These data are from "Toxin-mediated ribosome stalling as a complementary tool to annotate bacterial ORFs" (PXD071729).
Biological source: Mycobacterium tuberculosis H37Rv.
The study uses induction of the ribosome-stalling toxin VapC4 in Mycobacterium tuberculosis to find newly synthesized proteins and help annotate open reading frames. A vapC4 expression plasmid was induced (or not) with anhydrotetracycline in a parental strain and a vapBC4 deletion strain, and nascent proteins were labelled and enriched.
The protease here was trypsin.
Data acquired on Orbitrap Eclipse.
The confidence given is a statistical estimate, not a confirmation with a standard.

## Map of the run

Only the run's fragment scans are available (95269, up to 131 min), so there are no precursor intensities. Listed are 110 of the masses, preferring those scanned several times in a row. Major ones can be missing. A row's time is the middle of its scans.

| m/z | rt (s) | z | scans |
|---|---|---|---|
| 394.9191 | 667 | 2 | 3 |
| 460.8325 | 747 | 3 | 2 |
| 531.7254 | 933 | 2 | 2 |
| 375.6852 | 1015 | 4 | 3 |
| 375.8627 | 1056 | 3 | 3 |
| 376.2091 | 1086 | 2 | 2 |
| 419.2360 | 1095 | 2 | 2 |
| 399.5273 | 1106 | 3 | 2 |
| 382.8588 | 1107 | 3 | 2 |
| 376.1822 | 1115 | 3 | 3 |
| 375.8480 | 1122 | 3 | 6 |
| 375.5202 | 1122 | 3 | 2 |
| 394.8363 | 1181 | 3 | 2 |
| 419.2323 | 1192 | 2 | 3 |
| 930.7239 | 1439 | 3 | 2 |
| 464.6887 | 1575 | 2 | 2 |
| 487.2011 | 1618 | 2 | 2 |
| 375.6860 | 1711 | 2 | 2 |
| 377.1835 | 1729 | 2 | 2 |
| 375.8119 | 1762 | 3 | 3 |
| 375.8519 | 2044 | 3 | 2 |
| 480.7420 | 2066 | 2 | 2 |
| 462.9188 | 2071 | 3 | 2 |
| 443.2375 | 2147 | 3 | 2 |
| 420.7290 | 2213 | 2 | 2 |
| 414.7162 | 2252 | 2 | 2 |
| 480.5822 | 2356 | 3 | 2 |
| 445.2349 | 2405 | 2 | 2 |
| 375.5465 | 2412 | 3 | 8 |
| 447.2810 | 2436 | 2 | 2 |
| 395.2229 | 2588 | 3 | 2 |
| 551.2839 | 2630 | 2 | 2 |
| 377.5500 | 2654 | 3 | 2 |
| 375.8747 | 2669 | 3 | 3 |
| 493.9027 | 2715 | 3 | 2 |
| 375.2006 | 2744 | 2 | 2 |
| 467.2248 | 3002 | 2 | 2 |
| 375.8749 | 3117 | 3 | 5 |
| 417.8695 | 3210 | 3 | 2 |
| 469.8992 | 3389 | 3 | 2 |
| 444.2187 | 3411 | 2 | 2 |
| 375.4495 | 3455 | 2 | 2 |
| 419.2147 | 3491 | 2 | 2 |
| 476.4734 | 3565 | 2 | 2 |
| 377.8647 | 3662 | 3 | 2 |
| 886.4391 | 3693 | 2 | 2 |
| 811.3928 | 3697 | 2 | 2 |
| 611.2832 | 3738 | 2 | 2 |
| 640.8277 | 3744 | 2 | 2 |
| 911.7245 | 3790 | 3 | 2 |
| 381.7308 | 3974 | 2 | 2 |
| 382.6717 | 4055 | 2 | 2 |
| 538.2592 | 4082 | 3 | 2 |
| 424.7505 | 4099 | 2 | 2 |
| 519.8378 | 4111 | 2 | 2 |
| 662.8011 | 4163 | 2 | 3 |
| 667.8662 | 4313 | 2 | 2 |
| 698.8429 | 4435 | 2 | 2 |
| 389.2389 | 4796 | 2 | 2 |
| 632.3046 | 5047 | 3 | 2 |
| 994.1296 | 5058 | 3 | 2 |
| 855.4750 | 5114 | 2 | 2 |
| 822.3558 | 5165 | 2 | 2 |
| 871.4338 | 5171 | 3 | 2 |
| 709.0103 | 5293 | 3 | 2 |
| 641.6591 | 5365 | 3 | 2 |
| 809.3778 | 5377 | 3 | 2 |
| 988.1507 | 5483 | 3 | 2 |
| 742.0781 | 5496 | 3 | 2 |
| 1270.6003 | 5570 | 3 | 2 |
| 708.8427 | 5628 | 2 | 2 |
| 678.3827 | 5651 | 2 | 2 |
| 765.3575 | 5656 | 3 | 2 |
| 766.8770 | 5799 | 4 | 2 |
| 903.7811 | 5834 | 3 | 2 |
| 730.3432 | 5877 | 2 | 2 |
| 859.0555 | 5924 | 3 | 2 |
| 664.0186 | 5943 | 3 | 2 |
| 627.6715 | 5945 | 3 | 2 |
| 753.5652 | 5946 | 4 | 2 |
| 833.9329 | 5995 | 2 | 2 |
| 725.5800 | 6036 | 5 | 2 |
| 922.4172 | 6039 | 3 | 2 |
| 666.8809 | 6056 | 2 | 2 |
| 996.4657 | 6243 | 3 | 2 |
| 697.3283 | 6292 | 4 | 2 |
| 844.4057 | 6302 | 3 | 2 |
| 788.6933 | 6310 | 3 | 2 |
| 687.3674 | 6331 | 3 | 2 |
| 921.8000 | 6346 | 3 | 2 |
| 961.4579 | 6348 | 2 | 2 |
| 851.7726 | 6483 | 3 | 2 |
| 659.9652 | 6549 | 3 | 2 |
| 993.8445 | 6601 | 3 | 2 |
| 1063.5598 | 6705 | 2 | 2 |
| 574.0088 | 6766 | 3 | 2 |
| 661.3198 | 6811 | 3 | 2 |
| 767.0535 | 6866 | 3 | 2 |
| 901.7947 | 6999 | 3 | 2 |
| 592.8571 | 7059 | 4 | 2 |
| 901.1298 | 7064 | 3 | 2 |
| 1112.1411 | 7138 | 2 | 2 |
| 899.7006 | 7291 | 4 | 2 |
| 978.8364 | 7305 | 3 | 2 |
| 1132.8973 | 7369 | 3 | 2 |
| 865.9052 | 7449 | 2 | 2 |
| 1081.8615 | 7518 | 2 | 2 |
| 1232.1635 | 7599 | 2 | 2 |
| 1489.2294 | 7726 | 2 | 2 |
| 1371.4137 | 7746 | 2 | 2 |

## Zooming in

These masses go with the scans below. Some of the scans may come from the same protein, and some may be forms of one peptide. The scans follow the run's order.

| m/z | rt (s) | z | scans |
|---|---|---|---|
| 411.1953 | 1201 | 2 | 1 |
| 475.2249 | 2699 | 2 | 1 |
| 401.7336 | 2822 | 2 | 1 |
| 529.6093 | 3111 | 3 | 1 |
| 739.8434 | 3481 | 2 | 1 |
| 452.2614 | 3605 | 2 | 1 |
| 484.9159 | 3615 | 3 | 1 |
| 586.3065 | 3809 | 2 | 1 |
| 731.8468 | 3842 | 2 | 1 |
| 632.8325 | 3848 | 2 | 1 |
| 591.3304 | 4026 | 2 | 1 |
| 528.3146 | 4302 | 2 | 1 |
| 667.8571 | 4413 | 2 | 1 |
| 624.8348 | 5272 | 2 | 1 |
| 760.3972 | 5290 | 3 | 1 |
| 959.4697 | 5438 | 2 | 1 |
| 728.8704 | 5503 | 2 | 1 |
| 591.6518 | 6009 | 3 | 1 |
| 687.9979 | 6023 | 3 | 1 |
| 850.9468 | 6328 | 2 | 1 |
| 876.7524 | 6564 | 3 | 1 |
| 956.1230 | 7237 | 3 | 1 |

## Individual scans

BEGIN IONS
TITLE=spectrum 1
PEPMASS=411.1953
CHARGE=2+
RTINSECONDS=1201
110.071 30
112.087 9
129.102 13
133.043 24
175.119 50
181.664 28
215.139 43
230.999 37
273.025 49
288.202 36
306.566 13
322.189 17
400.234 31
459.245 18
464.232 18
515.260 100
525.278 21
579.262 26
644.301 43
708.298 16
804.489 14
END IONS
ID: IEDAAM[Oxidation]R
Reliability: 99%
Other contenders: none close
Assignments:
R-NH3 immonium: 112.087
y1: 175.119
a2: 215.139
y4: 464.232
y5-CH4SO: 515.260
y5: 579.262
y6-CH4SO: 644.301
y6: 708.298

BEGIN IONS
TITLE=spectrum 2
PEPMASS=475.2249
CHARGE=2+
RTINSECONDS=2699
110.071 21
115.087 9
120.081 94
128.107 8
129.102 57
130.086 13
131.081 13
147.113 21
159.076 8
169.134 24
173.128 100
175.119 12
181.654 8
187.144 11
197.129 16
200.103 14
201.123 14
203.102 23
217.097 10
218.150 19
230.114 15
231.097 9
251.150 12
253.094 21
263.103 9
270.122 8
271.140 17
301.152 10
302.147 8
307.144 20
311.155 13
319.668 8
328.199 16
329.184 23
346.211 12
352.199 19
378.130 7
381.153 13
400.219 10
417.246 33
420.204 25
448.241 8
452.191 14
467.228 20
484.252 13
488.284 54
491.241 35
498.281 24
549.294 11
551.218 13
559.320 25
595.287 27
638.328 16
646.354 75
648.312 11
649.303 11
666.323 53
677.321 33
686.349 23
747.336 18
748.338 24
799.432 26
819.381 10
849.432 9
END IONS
ID: DVTDVGMGR
Reliability: 90%
Other contenders: none close
Assignments:
y1: 175.119
y4: 420.204
Likely co-fragmented peptide: TLHDQALSAAAQAK/3 at m/z 475.59, with y1 147.113, y2 218.150, y3 346.211, b3 352.199, y4 417.246, b4 467.228, y5 488.284, y6 559.320, b5 595.287, y7 646.354, b6 666.323

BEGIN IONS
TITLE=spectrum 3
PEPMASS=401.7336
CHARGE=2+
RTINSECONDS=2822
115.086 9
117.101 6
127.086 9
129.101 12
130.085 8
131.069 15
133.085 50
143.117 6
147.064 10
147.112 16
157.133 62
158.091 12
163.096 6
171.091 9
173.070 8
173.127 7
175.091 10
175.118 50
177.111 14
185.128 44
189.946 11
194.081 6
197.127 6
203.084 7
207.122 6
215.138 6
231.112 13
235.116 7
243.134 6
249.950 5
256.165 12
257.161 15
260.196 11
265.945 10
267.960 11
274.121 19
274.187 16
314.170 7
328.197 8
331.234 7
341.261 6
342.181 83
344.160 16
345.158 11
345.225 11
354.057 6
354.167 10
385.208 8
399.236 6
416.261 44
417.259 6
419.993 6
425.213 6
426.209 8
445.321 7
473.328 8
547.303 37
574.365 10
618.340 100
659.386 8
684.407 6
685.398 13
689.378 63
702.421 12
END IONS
ID: LAAMAAVR
Reliability: 99%
Other contenders: none close
Assignments:
a2: 157.133
y1-NH3: 158.091
int(AM-CO): 175.091
y1: 175.118
b2: 185.128
int(AM): 203.084
b3: 256.165
y2-NH3: 257.161
int(AAM): 274.121
y2: 274.187
y3-NH3: 328.197
int(AAMA): 345.158
y3: 345.225
y4-NH3: 399.236
y4: 416.261
y5: 547.303
y6: 618.340
y7: 689.378

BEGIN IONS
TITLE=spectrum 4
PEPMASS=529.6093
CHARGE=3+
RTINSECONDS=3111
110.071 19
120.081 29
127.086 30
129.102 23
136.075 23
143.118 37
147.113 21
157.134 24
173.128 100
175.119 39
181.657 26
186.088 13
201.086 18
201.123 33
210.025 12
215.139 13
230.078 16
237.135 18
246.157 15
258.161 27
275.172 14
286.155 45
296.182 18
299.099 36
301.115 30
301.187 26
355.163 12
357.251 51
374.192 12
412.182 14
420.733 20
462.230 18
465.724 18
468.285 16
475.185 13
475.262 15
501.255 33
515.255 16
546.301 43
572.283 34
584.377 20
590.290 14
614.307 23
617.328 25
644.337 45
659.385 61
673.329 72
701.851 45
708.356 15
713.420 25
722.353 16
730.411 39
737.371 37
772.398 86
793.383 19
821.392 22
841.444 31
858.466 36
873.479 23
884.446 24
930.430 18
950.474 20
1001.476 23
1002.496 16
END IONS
ID: LADERVAELQSAER
Reliability: 99%
Other contenders: none close
Assignments:
a2: 157.134
y1: 175.119
y4: 462.230
y5-H2O: 572.283
y5: 590.290
y11(2+): 644.337
y12(2+): 701.851
y13(2+): 737.371
b8: 884.446
Likely co-fragmented peptide: ANDVIAAATGR/2 at m/z 529.78, with b2 186.088, b3 301.115, y5 475.262, y6 546.301, y7 659.385, y9 873.479

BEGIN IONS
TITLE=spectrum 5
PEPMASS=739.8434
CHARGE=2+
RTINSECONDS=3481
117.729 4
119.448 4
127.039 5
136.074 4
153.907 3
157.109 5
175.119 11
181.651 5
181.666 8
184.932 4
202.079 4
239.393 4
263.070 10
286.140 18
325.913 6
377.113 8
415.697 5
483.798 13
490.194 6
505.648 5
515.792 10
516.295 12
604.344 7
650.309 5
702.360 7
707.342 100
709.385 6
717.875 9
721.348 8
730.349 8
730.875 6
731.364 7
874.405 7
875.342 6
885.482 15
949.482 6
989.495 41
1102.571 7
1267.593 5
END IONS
ID: M[Oxidation]DNLPIESAESTR
Reliability: 90%
Other contenders: none close
Assignments:
y1-H2O: 157.109
y1: 175.119
b2: 263.070
b3: 377.113
b4: 490.194
y6: 650.309
y9: 989.495
y10: 1102.571

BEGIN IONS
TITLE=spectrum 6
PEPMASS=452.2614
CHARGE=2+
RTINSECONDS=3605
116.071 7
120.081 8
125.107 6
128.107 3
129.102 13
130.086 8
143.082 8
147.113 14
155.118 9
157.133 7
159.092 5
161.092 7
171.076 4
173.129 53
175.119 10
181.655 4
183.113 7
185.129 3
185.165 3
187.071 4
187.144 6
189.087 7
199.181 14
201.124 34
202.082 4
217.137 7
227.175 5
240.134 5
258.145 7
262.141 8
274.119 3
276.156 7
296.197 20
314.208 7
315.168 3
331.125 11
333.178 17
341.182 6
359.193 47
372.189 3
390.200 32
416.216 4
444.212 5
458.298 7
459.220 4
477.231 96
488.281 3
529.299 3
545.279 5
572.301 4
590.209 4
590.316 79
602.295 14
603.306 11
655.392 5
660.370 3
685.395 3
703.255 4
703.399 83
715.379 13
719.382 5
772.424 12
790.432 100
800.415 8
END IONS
ID: LSLLSGGEK
Reliability: 99%
Other contenders: none close
Assignments:
y1-H2O: 129.102
y1-NH3: 130.086
y1: 147.113
a2: 173.129
b2-H2O: 183.113
int(GE): 187.071
int(LL-CO): 199.181
b2: 201.124
int(SGG): 202.082
int(LL): 227.175
y2-H2O: 258.145
y2: 276.156
b3-H2O: 296.197
b3: 314.208
y3-H2O: 315.168
int(SGGE): 331.125
y3: 333.178
y4-H2O: 372.189
y4: 390.200
y5-H2O: 459.220
y5: 477.231
y6-H2O: 572.301
y6: 590.316
y7-H2O: 685.395
y7: 703.399
y8-H2O: 772.424
y8: 790.432

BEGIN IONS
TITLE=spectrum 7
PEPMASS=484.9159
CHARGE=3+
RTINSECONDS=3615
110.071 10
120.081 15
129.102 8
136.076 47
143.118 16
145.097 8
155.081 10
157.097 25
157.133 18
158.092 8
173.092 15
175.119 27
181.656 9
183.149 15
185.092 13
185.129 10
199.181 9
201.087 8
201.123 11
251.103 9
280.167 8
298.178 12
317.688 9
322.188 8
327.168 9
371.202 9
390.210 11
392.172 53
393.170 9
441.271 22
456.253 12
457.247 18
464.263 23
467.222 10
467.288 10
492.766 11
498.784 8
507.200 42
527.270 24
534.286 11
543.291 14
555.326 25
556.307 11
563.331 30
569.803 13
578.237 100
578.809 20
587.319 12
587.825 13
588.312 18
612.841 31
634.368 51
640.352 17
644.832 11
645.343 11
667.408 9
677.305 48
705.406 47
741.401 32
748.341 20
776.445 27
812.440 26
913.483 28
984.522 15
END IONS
ID: LHAAAVAAAVADC[Carbamidomethyl]GR
Reliability: 99%
Other contenders: none close
Assignments:
H immonium: 110.071
y1-NH3: 158.092
y1: 175.119
b7(2+): 317.688
b3: 322.188
y3: 392.172
b5: 464.263
y4: 507.200
b6: 563.331
y5: 578.237
b7: 634.368
y6: 677.305
b8: 705.406
y7: 748.341
b9: 776.445

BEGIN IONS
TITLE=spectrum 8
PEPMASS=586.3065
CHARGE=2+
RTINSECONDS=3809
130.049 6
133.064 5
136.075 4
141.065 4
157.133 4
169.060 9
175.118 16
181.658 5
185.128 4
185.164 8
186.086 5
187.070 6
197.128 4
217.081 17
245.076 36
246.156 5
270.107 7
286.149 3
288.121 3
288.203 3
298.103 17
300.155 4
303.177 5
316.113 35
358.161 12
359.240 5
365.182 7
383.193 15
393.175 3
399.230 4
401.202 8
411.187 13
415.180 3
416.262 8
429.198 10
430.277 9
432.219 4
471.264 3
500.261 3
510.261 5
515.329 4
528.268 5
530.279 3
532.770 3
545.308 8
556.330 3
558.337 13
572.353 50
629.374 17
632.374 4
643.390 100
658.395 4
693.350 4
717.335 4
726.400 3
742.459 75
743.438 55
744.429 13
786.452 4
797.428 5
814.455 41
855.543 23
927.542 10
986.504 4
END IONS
ID: DELANAQAALR
Reliability: 99%
Other contenders: none close
Assignments:
y1: 175.118
a2: 217.081
b2: 245.076
y2: 288.203
b3: 358.161
y3: 359.240
a4: 401.202
b4-H2O: 411.187
b4: 429.198
y4: 430.277
y5: 558.337
y6: 629.374
y8-NH3: 797.428
y8: 814.455
y9: 927.542
Likely co-fragmented peptide: EGEIVAGVIQR/2 at m/z 585.83, with b2 187.070, y2 303.177, b3 316.113, y3 416.262, y4 515.329, b5 528.268, y5 572.353, y6 643.390, y7 742.459, y8 855.543

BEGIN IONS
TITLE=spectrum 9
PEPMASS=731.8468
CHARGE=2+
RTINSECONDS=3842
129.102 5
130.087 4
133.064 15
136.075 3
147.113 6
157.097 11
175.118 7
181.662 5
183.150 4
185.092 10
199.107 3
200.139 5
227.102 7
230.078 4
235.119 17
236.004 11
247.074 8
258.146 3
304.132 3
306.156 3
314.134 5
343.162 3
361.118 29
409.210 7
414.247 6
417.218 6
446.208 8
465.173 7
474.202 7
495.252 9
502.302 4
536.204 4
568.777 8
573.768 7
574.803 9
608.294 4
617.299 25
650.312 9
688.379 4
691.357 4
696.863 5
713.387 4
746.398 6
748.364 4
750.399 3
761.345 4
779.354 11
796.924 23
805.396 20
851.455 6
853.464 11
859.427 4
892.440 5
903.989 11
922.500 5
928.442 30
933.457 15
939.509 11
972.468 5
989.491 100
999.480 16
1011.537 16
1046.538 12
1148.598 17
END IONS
Against scan 5, the neutral mass is about 15.99 Da lighter. Shared peaks include that scan's y1, y6 and y9. Moved by the same mass: that scan's b2 to 247.074, b3 to 361.118, b4 to 474.202.
ID: MDNLPIESAESTR
Reliability: 99%
Other contenders: none close
Assignments:
y1: 175.118
b2: 247.074
int(DNL): 343.162
b3: 361.118
a4: 446.208
b4: 474.202
y9(2+): 495.252
y6: 650.312
y7-H2O: 761.345
y7: 779.354
y8: 892.440
y9-NH3: 972.468
y9: 989.491
Likely co-fragmented peptide: IGVM[Oxidation]LQGGGGYPAAR/2 at m/z 731.88, with y4 414.247, b4 417.218, y7 691.357, y9 805.396, y10 933.457, y11 1046.538

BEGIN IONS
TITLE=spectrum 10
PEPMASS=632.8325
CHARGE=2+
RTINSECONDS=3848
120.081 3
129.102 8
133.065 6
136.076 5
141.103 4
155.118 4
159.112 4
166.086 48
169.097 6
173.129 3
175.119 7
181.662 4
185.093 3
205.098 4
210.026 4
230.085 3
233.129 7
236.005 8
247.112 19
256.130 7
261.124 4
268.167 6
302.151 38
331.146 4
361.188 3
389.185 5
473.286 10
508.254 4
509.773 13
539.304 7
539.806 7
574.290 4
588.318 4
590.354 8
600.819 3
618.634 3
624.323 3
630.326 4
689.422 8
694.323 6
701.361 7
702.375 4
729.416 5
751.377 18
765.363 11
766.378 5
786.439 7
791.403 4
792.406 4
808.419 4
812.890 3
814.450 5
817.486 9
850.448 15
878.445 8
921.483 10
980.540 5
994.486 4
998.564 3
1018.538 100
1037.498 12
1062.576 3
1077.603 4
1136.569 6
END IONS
ID: TTALLAGM[Oxidation]DSIR
Reliability: 90%
Other contenders: none close
Assignments:
y1: 175.119
b2-H2O: 185.093
b3-H2O: 256.130
precursor-NH3(2+): 624.323
y6-CH4SO: 630.326
y6: 694.323
y7-CH4SO: 701.361
y7: 765.363
y8-CH4SO: 814.450
y8: 878.445
y10-CH4SO: 998.564
y10: 1062.576
Likely co-fragmented peptide: VM[Oxidation]PAVYDLANR/2 at m/z 632.82, with b2 247.112, y4 473.286, y5 588.318, y6 751.377, y7 850.448, y8 921.483, y9 1018.538

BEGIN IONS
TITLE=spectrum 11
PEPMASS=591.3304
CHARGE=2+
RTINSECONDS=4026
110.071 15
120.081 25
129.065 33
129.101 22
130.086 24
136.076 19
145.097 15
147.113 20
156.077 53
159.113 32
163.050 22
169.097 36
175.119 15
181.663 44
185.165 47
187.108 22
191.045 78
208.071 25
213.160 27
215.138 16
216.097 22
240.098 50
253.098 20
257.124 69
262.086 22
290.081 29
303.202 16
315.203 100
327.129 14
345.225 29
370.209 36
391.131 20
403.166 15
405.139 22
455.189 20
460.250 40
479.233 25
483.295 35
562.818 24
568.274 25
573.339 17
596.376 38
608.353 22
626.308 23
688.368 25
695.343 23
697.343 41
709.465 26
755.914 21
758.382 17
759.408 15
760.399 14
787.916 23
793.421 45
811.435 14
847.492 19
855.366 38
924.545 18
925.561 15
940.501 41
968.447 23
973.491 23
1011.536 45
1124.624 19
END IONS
ID: EQSQIIIITH
Reliability: 99%
Other contenders: none close
Assignments:
H immonium: 110.071
y1: 156.077
b2-H2O: 240.098
y2: 257.124
b3-H2O: 327.129
y3: 370.209
b4-H2O: 455.189
y4: 483.295
b5-H2O: 568.274
y5: 596.376
y6: 709.465
y8: 924.545

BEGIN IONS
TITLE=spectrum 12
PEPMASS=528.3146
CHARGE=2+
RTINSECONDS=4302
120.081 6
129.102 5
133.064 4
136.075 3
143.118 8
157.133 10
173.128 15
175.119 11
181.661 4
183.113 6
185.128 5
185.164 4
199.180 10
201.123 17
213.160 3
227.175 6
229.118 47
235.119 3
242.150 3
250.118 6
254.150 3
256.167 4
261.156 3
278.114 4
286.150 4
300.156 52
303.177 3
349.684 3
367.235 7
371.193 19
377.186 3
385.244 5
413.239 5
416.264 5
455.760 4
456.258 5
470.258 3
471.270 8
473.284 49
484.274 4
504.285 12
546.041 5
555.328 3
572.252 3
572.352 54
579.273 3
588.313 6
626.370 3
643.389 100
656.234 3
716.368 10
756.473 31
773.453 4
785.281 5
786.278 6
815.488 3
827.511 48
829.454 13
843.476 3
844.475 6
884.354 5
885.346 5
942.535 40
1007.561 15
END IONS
ID: IDALAVGLQR
Reliability: 99%
Other contenders: none close
Assignments:
int(AL-CO): 157.133
y1: 175.119
int(AL): 185.128
a2: 201.123
b2: 229.118
int(LQ): 242.150
int(ALA): 256.167
y2-NH3: 286.150
b3: 300.156
y2: 303.177
int(DALA): 371.193
a4: 385.244
b4: 413.239
y3: 416.264
y4-NH3: 456.258
y4: 473.284
b5: 484.274
y5-NH3: 555.328
y5: 572.352
y6: 643.389
y7: 756.473
y8: 827.511
y9: 942.535

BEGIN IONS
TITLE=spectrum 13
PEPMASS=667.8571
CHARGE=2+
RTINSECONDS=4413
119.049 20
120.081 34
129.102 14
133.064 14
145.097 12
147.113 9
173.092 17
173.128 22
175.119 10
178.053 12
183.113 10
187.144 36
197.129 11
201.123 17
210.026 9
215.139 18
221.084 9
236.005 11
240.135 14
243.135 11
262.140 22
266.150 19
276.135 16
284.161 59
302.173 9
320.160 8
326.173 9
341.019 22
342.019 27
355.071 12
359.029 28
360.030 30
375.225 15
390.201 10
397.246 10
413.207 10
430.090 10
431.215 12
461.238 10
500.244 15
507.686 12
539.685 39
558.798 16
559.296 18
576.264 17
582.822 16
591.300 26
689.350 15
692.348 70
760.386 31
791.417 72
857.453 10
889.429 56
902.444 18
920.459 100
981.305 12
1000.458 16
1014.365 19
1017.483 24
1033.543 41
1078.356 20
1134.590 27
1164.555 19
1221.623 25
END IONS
ID: LSTLEVTSEIDK
Reliability: 99%
Other contenders: none close
Assignments:
y1-H2O: 129.102
y1: 147.113
a2: 173.128
b2-H2O: 183.113
int(TL-CO): 187.144
int(TL-H2O): 197.129
b2: 201.123
int(TL): 215.139
int(LE): 243.135
y2: 262.140
b3-H2O: 284.161
b3: 302.173
y3: 375.225
b4-H2O: 397.246
int(STLE): 431.215
y10-H2O(2+): 558.798
y10-H2O(2+)+i: 559.296
y5: 591.300
y6: 692.348
y7: 791.417
y8-H2O: 902.444
y8: 920.459
y9: 1033.543
y10: 1134.590
y11: 1221.623

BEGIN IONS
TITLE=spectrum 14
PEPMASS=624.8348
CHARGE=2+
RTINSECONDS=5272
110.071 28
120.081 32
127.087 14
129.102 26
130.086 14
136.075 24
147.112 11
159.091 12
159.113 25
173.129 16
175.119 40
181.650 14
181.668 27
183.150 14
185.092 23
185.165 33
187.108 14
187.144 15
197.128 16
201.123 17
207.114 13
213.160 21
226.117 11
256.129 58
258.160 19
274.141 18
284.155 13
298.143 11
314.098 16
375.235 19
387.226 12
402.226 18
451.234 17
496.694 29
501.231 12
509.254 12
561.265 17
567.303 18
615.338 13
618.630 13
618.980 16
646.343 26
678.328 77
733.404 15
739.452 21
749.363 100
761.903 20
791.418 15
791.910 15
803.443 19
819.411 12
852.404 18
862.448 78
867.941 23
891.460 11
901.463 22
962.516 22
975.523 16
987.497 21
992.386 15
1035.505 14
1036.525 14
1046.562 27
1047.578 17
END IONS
Relative to scan 10, this peptide measures about 16.00 Da lighter. The peaks in common include that scan's y1. Shifted by that mass: that scan's y6 to 678.328, y7 to 749.363, y8 to 862.448, y10 to 1046.562.
ID: TTALLAGMDSIR
Reliability: 99%
Other contenders: none close
Assignments:
y1: 175.119
b2-H2O: 185.092
b3-H2O: 256.129
b3: 274.141
y3: 375.235
b4: 387.226
y6: 678.328
y7: 749.363
y8: 862.448
y9: 975.523
y10: 1046.562

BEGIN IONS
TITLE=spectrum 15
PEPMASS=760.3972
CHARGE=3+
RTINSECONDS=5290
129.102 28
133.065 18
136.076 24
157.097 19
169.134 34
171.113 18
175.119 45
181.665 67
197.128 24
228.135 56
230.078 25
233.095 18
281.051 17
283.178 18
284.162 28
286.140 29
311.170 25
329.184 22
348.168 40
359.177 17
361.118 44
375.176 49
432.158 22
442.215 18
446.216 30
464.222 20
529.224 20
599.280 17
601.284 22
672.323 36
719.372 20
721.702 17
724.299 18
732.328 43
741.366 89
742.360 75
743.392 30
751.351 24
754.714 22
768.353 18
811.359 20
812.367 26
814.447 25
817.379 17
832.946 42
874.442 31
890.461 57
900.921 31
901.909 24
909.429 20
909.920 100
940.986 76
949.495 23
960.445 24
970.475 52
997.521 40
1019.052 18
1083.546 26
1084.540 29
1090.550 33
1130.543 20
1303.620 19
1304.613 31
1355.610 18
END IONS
ID: VGELTDSLHRDELANAQAALR
Reliability: 90%
Other contenders: none close
Assignments:
a2: 129.102
b2: 157.097
y1: 175.119
b3: 286.140
precursor-NH3(3+): 754.714
y8: 814.447
y15(2+): 832.946
y16(2+): 890.461
y17(2+): 940.986
y18(2+): 997.521
y20(2+): 1090.550
Likely co-fragmented peptide: NDMAVLEAEGYITQPHTSSGR/3 at m/z 759.36, with b2 230.078, b3 361.118, b4 432.158, y7 741.366, y9 970.475

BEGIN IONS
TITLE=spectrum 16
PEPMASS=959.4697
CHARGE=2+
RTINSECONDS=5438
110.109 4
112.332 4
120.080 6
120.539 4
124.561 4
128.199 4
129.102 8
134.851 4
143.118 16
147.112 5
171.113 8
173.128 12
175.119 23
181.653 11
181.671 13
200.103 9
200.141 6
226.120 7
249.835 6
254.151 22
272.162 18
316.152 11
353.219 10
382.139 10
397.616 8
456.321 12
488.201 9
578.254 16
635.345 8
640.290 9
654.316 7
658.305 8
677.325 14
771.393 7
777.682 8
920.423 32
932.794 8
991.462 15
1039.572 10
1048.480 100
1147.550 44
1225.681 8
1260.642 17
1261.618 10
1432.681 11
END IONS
ID: AVTVDGDLVGAGWVSGGSDR
Reliability: 99%
Other contenders: none close
Assignments:
a2: 143.118
b2: 171.113
y1: 175.119
b3-H2O: 254.151
b3: 272.162
int(TVD): 316.152
b4-H2O: 353.219
y6: 578.254
b7-H2O: 640.290
b7: 658.305
y7: 677.325
b8: 771.393
y9: 920.423
y10: 991.462
y11: 1048.480
y12: 1147.550
y13: 1260.642
y15: 1432.681

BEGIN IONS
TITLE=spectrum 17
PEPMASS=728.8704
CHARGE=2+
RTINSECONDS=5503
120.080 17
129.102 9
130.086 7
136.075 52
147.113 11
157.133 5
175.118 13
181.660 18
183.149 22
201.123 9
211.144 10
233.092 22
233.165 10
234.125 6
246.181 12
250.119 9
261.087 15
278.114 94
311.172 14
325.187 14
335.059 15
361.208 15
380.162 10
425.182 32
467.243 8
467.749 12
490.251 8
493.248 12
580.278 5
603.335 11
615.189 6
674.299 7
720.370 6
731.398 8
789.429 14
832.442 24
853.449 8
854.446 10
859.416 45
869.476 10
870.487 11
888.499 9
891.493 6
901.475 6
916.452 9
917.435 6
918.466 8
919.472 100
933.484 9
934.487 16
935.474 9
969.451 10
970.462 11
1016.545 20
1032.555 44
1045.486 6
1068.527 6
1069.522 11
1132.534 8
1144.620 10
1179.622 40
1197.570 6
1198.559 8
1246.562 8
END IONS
ID: YNFLSTQLEDVK
Reliability: 99%
Other contenders: none close
Assignments:
F immonium: 120.080
y1-H2O: 129.102
y1-NH3: 130.086
Y immonium: 136.075
y1: 147.113
int(LS): 201.123
y2: 246.181
a2: 250.119
b2-NH3: 261.087
b2: 278.114
y3: 361.208
b3: 425.182
y4: 490.251
y5: 603.335
y6: 731.398
y7: 832.442
y8: 919.472
y9: 1032.555
y10: 1179.622

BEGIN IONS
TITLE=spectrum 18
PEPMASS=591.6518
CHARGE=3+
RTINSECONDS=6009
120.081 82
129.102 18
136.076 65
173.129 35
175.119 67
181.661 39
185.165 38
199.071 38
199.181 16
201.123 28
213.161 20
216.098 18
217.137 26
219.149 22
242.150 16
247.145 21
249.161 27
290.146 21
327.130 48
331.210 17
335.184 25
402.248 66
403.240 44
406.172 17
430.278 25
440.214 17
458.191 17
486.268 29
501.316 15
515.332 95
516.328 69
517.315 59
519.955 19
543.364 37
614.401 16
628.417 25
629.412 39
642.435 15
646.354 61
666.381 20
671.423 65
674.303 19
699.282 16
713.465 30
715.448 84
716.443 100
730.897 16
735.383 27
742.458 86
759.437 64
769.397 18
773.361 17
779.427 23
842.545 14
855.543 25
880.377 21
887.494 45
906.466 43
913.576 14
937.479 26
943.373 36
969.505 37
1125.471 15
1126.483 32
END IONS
ID: TQTLDDVIQLETQLR
Reliability: 90%
Other contenders: none close
Assignments:
y1: 175.119
y4: 517.315
y5: 646.354
b6: 674.303
y6: 759.437
b7: 773.361
y7: 887.494

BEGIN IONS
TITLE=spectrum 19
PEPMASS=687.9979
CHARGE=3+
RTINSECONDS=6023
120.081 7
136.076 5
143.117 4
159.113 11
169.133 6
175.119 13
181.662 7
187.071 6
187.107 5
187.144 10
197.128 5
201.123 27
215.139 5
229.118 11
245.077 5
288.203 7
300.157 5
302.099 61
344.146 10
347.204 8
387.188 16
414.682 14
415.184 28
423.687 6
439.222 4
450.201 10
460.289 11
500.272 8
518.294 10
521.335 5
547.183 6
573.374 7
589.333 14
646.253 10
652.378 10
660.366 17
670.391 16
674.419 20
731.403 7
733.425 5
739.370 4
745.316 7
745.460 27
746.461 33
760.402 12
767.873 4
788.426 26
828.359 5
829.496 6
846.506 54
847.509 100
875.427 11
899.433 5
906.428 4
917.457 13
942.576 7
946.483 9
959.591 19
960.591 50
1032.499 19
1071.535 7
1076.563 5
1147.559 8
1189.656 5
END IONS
ID: C[Carbamidomethyl]AAEDVVTALDEGAAATELR
Reliability: 99%
Other contenders: none close
Assignments:
y1: 175.119
y2: 288.203
y4: 518.294
b5: 547.183
y5: 589.333
b6: 646.253
y6: 660.366
y7: 731.403
b7: 745.316
y8: 788.426
b8-H2O: 828.359
y9: 917.457
y10: 1032.499

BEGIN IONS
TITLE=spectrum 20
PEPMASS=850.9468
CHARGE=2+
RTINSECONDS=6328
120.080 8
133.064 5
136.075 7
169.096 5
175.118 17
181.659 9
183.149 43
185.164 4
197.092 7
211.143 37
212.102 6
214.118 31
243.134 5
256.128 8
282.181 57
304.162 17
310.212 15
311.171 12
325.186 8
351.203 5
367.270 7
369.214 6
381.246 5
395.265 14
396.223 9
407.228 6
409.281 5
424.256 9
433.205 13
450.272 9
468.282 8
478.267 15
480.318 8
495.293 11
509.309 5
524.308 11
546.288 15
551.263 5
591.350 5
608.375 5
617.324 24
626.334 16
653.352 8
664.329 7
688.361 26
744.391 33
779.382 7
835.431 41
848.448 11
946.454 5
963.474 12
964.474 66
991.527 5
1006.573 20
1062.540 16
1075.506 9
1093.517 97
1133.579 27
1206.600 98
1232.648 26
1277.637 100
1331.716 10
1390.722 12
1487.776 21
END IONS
ID: VNPLALEEFAALEER
Reliability: 99%
Other contenders: none close
Assignments:
F immonium: 120.080
y1: 175.118
int(PL-CO): 183.149
b2-NH3: 197.092
int(PL): 211.143
int(NP): 212.102
b2: 214.118
int(LE): 243.134
int(PLA): 282.181
y2: 304.162
b3: 311.171
int(NPL): 325.186
int(PLAL): 395.265
int(NPLA): 396.223
b4-NH3: 407.228
b4: 424.256
y3: 433.205
b5-NH3: 478.267
b5: 495.293
int(PLALE): 524.308
y4: 546.288
b6-NH3: 591.350
b6: 608.375
y5: 617.324
int(PLALEE): 653.352
y6: 688.361
y13(2+): 744.391
y7: 835.431
b8-H2O: 848.448
y8-H2O: 946.454
y8: 964.474
y9-H2O: 1075.506
y9: 1093.517
y10: 1206.600
y11: 1277.637
y12: 1390.722
y13: 1487.776

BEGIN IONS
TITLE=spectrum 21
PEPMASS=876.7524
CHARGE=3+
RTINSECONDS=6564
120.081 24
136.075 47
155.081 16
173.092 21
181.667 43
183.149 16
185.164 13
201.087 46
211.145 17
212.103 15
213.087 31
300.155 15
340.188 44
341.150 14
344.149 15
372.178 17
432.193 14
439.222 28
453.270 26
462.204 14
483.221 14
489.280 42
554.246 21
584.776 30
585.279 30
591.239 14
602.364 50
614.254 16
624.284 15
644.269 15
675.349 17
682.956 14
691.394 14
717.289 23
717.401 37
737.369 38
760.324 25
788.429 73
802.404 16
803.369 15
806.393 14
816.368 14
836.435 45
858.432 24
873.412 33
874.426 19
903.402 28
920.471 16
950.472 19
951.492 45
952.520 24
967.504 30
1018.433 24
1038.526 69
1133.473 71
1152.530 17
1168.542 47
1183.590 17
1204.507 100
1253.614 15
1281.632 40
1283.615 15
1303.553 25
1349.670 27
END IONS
ID: AEMSAAAAGLPLELVADDSVYDYEK
Reliability: 90%
Other contenders: none close
Assignments:
Y immonium: 136.075
a2: 173.092
b2: 201.087
int(PLE): 340.188
y3: 439.222
int(LPLE): 453.270
y4: 554.246
b7-H2O: 614.254
b9: 760.324
y6: 816.368
b10: 873.412
y7: 903.402
y8: 1018.433
y9: 1133.473
y10: 1204.507
y11: 1303.553

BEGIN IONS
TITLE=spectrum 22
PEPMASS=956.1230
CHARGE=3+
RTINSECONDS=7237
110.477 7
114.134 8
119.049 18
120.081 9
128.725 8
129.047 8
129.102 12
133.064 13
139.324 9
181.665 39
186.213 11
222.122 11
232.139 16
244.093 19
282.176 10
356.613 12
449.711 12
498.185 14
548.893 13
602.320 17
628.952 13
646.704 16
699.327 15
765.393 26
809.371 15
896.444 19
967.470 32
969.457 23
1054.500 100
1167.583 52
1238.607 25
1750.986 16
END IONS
ID: QDAAEQALAALNESDTAISAMYEQLGR
Reliability: 90%
Other contenders: none close
Assignments:
y2: 232.139
b2: 244.093
b5-NH3: 498.185
y5: 602.320
y6: 765.393
b8-H2O: 809.371
y7: 896.444
y8: 967.470
b10: 969.457
y9: 1054.500
y10: 1167.583
y11: 1238.607

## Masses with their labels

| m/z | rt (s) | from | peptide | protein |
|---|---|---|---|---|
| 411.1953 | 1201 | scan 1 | IEDAAM[Oxidation]R | smc |
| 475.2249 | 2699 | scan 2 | DVTDVGMGR | Uncharacterized protein (A0ABD4Q2A1) |
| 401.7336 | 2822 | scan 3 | LAAMAAVR | smc |
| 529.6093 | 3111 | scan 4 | LADERVAELQSAER | smc |
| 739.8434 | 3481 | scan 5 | M[Oxidation]DNLPIESAESTR | Methyltransferase domain-containing protein (P71925) |
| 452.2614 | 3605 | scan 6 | LSLLSGGEK | smc |
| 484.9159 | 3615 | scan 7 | LHAAAVAAAVADC[Carbamidomethyl]GR | smc |
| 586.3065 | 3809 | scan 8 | DELANAQAALR | smc |
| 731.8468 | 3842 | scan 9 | MDNLPIESAESTR | Methyltransferase domain-containing protein (P71925) |
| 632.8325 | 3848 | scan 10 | TTALLAGM[Oxidation]DSIR | aspS |
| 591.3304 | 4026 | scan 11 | EQSQIIIITH | smc |
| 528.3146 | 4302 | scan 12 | IDALAVGLQR | smc |
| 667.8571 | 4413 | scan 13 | LSTLEVTSEIDK | smc |
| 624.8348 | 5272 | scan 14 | TTALLAGMDSIR | aspS |
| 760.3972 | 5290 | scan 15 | VGELTDSLHRDELANAQAALR | smc |
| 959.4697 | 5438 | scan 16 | AVTVDGDLVGAGWVSGGSDR | smc |
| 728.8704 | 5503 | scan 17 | YNFLSTQLEDVK | smc |
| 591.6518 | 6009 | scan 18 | TQTLDDVIQLETQLR | smc |
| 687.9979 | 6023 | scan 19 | C[Carbamidomethyl]AAEDVVTALDEGAAATELR | Uncharacterized protein (A0ABD4Q2A1) |
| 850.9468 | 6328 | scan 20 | VNPLALEEFAALEER | smc |
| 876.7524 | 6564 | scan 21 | AEMSAAAAGLPLELVADDSVYDYEK | Methyltransferase domain-containing protein (P71925) |
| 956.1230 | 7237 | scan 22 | QDAAEQALAALNESDTAISAMYEQLGR | smc |

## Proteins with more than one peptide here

- Scans 1, 3, 4, 6, 7, 8, 11, 12, 13, 15, 16, 17, 18, 20 and 22: 15 peptides of Chromosome partition protein Smc (smc, P9WGF3). These scans cover residues 420-426, 464-477, 490-499, 637-656, 658-669, 699-725, 752-766, 842-856, 884-891, 901-921, 1000-1026, 1100-1108 and 1154-1163 of its 1205 residues.
- Scans 2 and 19: 2 peptides of Uncharacterized protein (J8J21_16860, A0ABD4Q2A1). These scans cover residues 16-24 and 76-95 of its 116 residues.
- Scans 5, 9 and 21: 2 peptides of Methyltransferase domain-containing protein (Rv2423, P71925). These scans cover residues 1-13 and 280-304 of its 348 residues.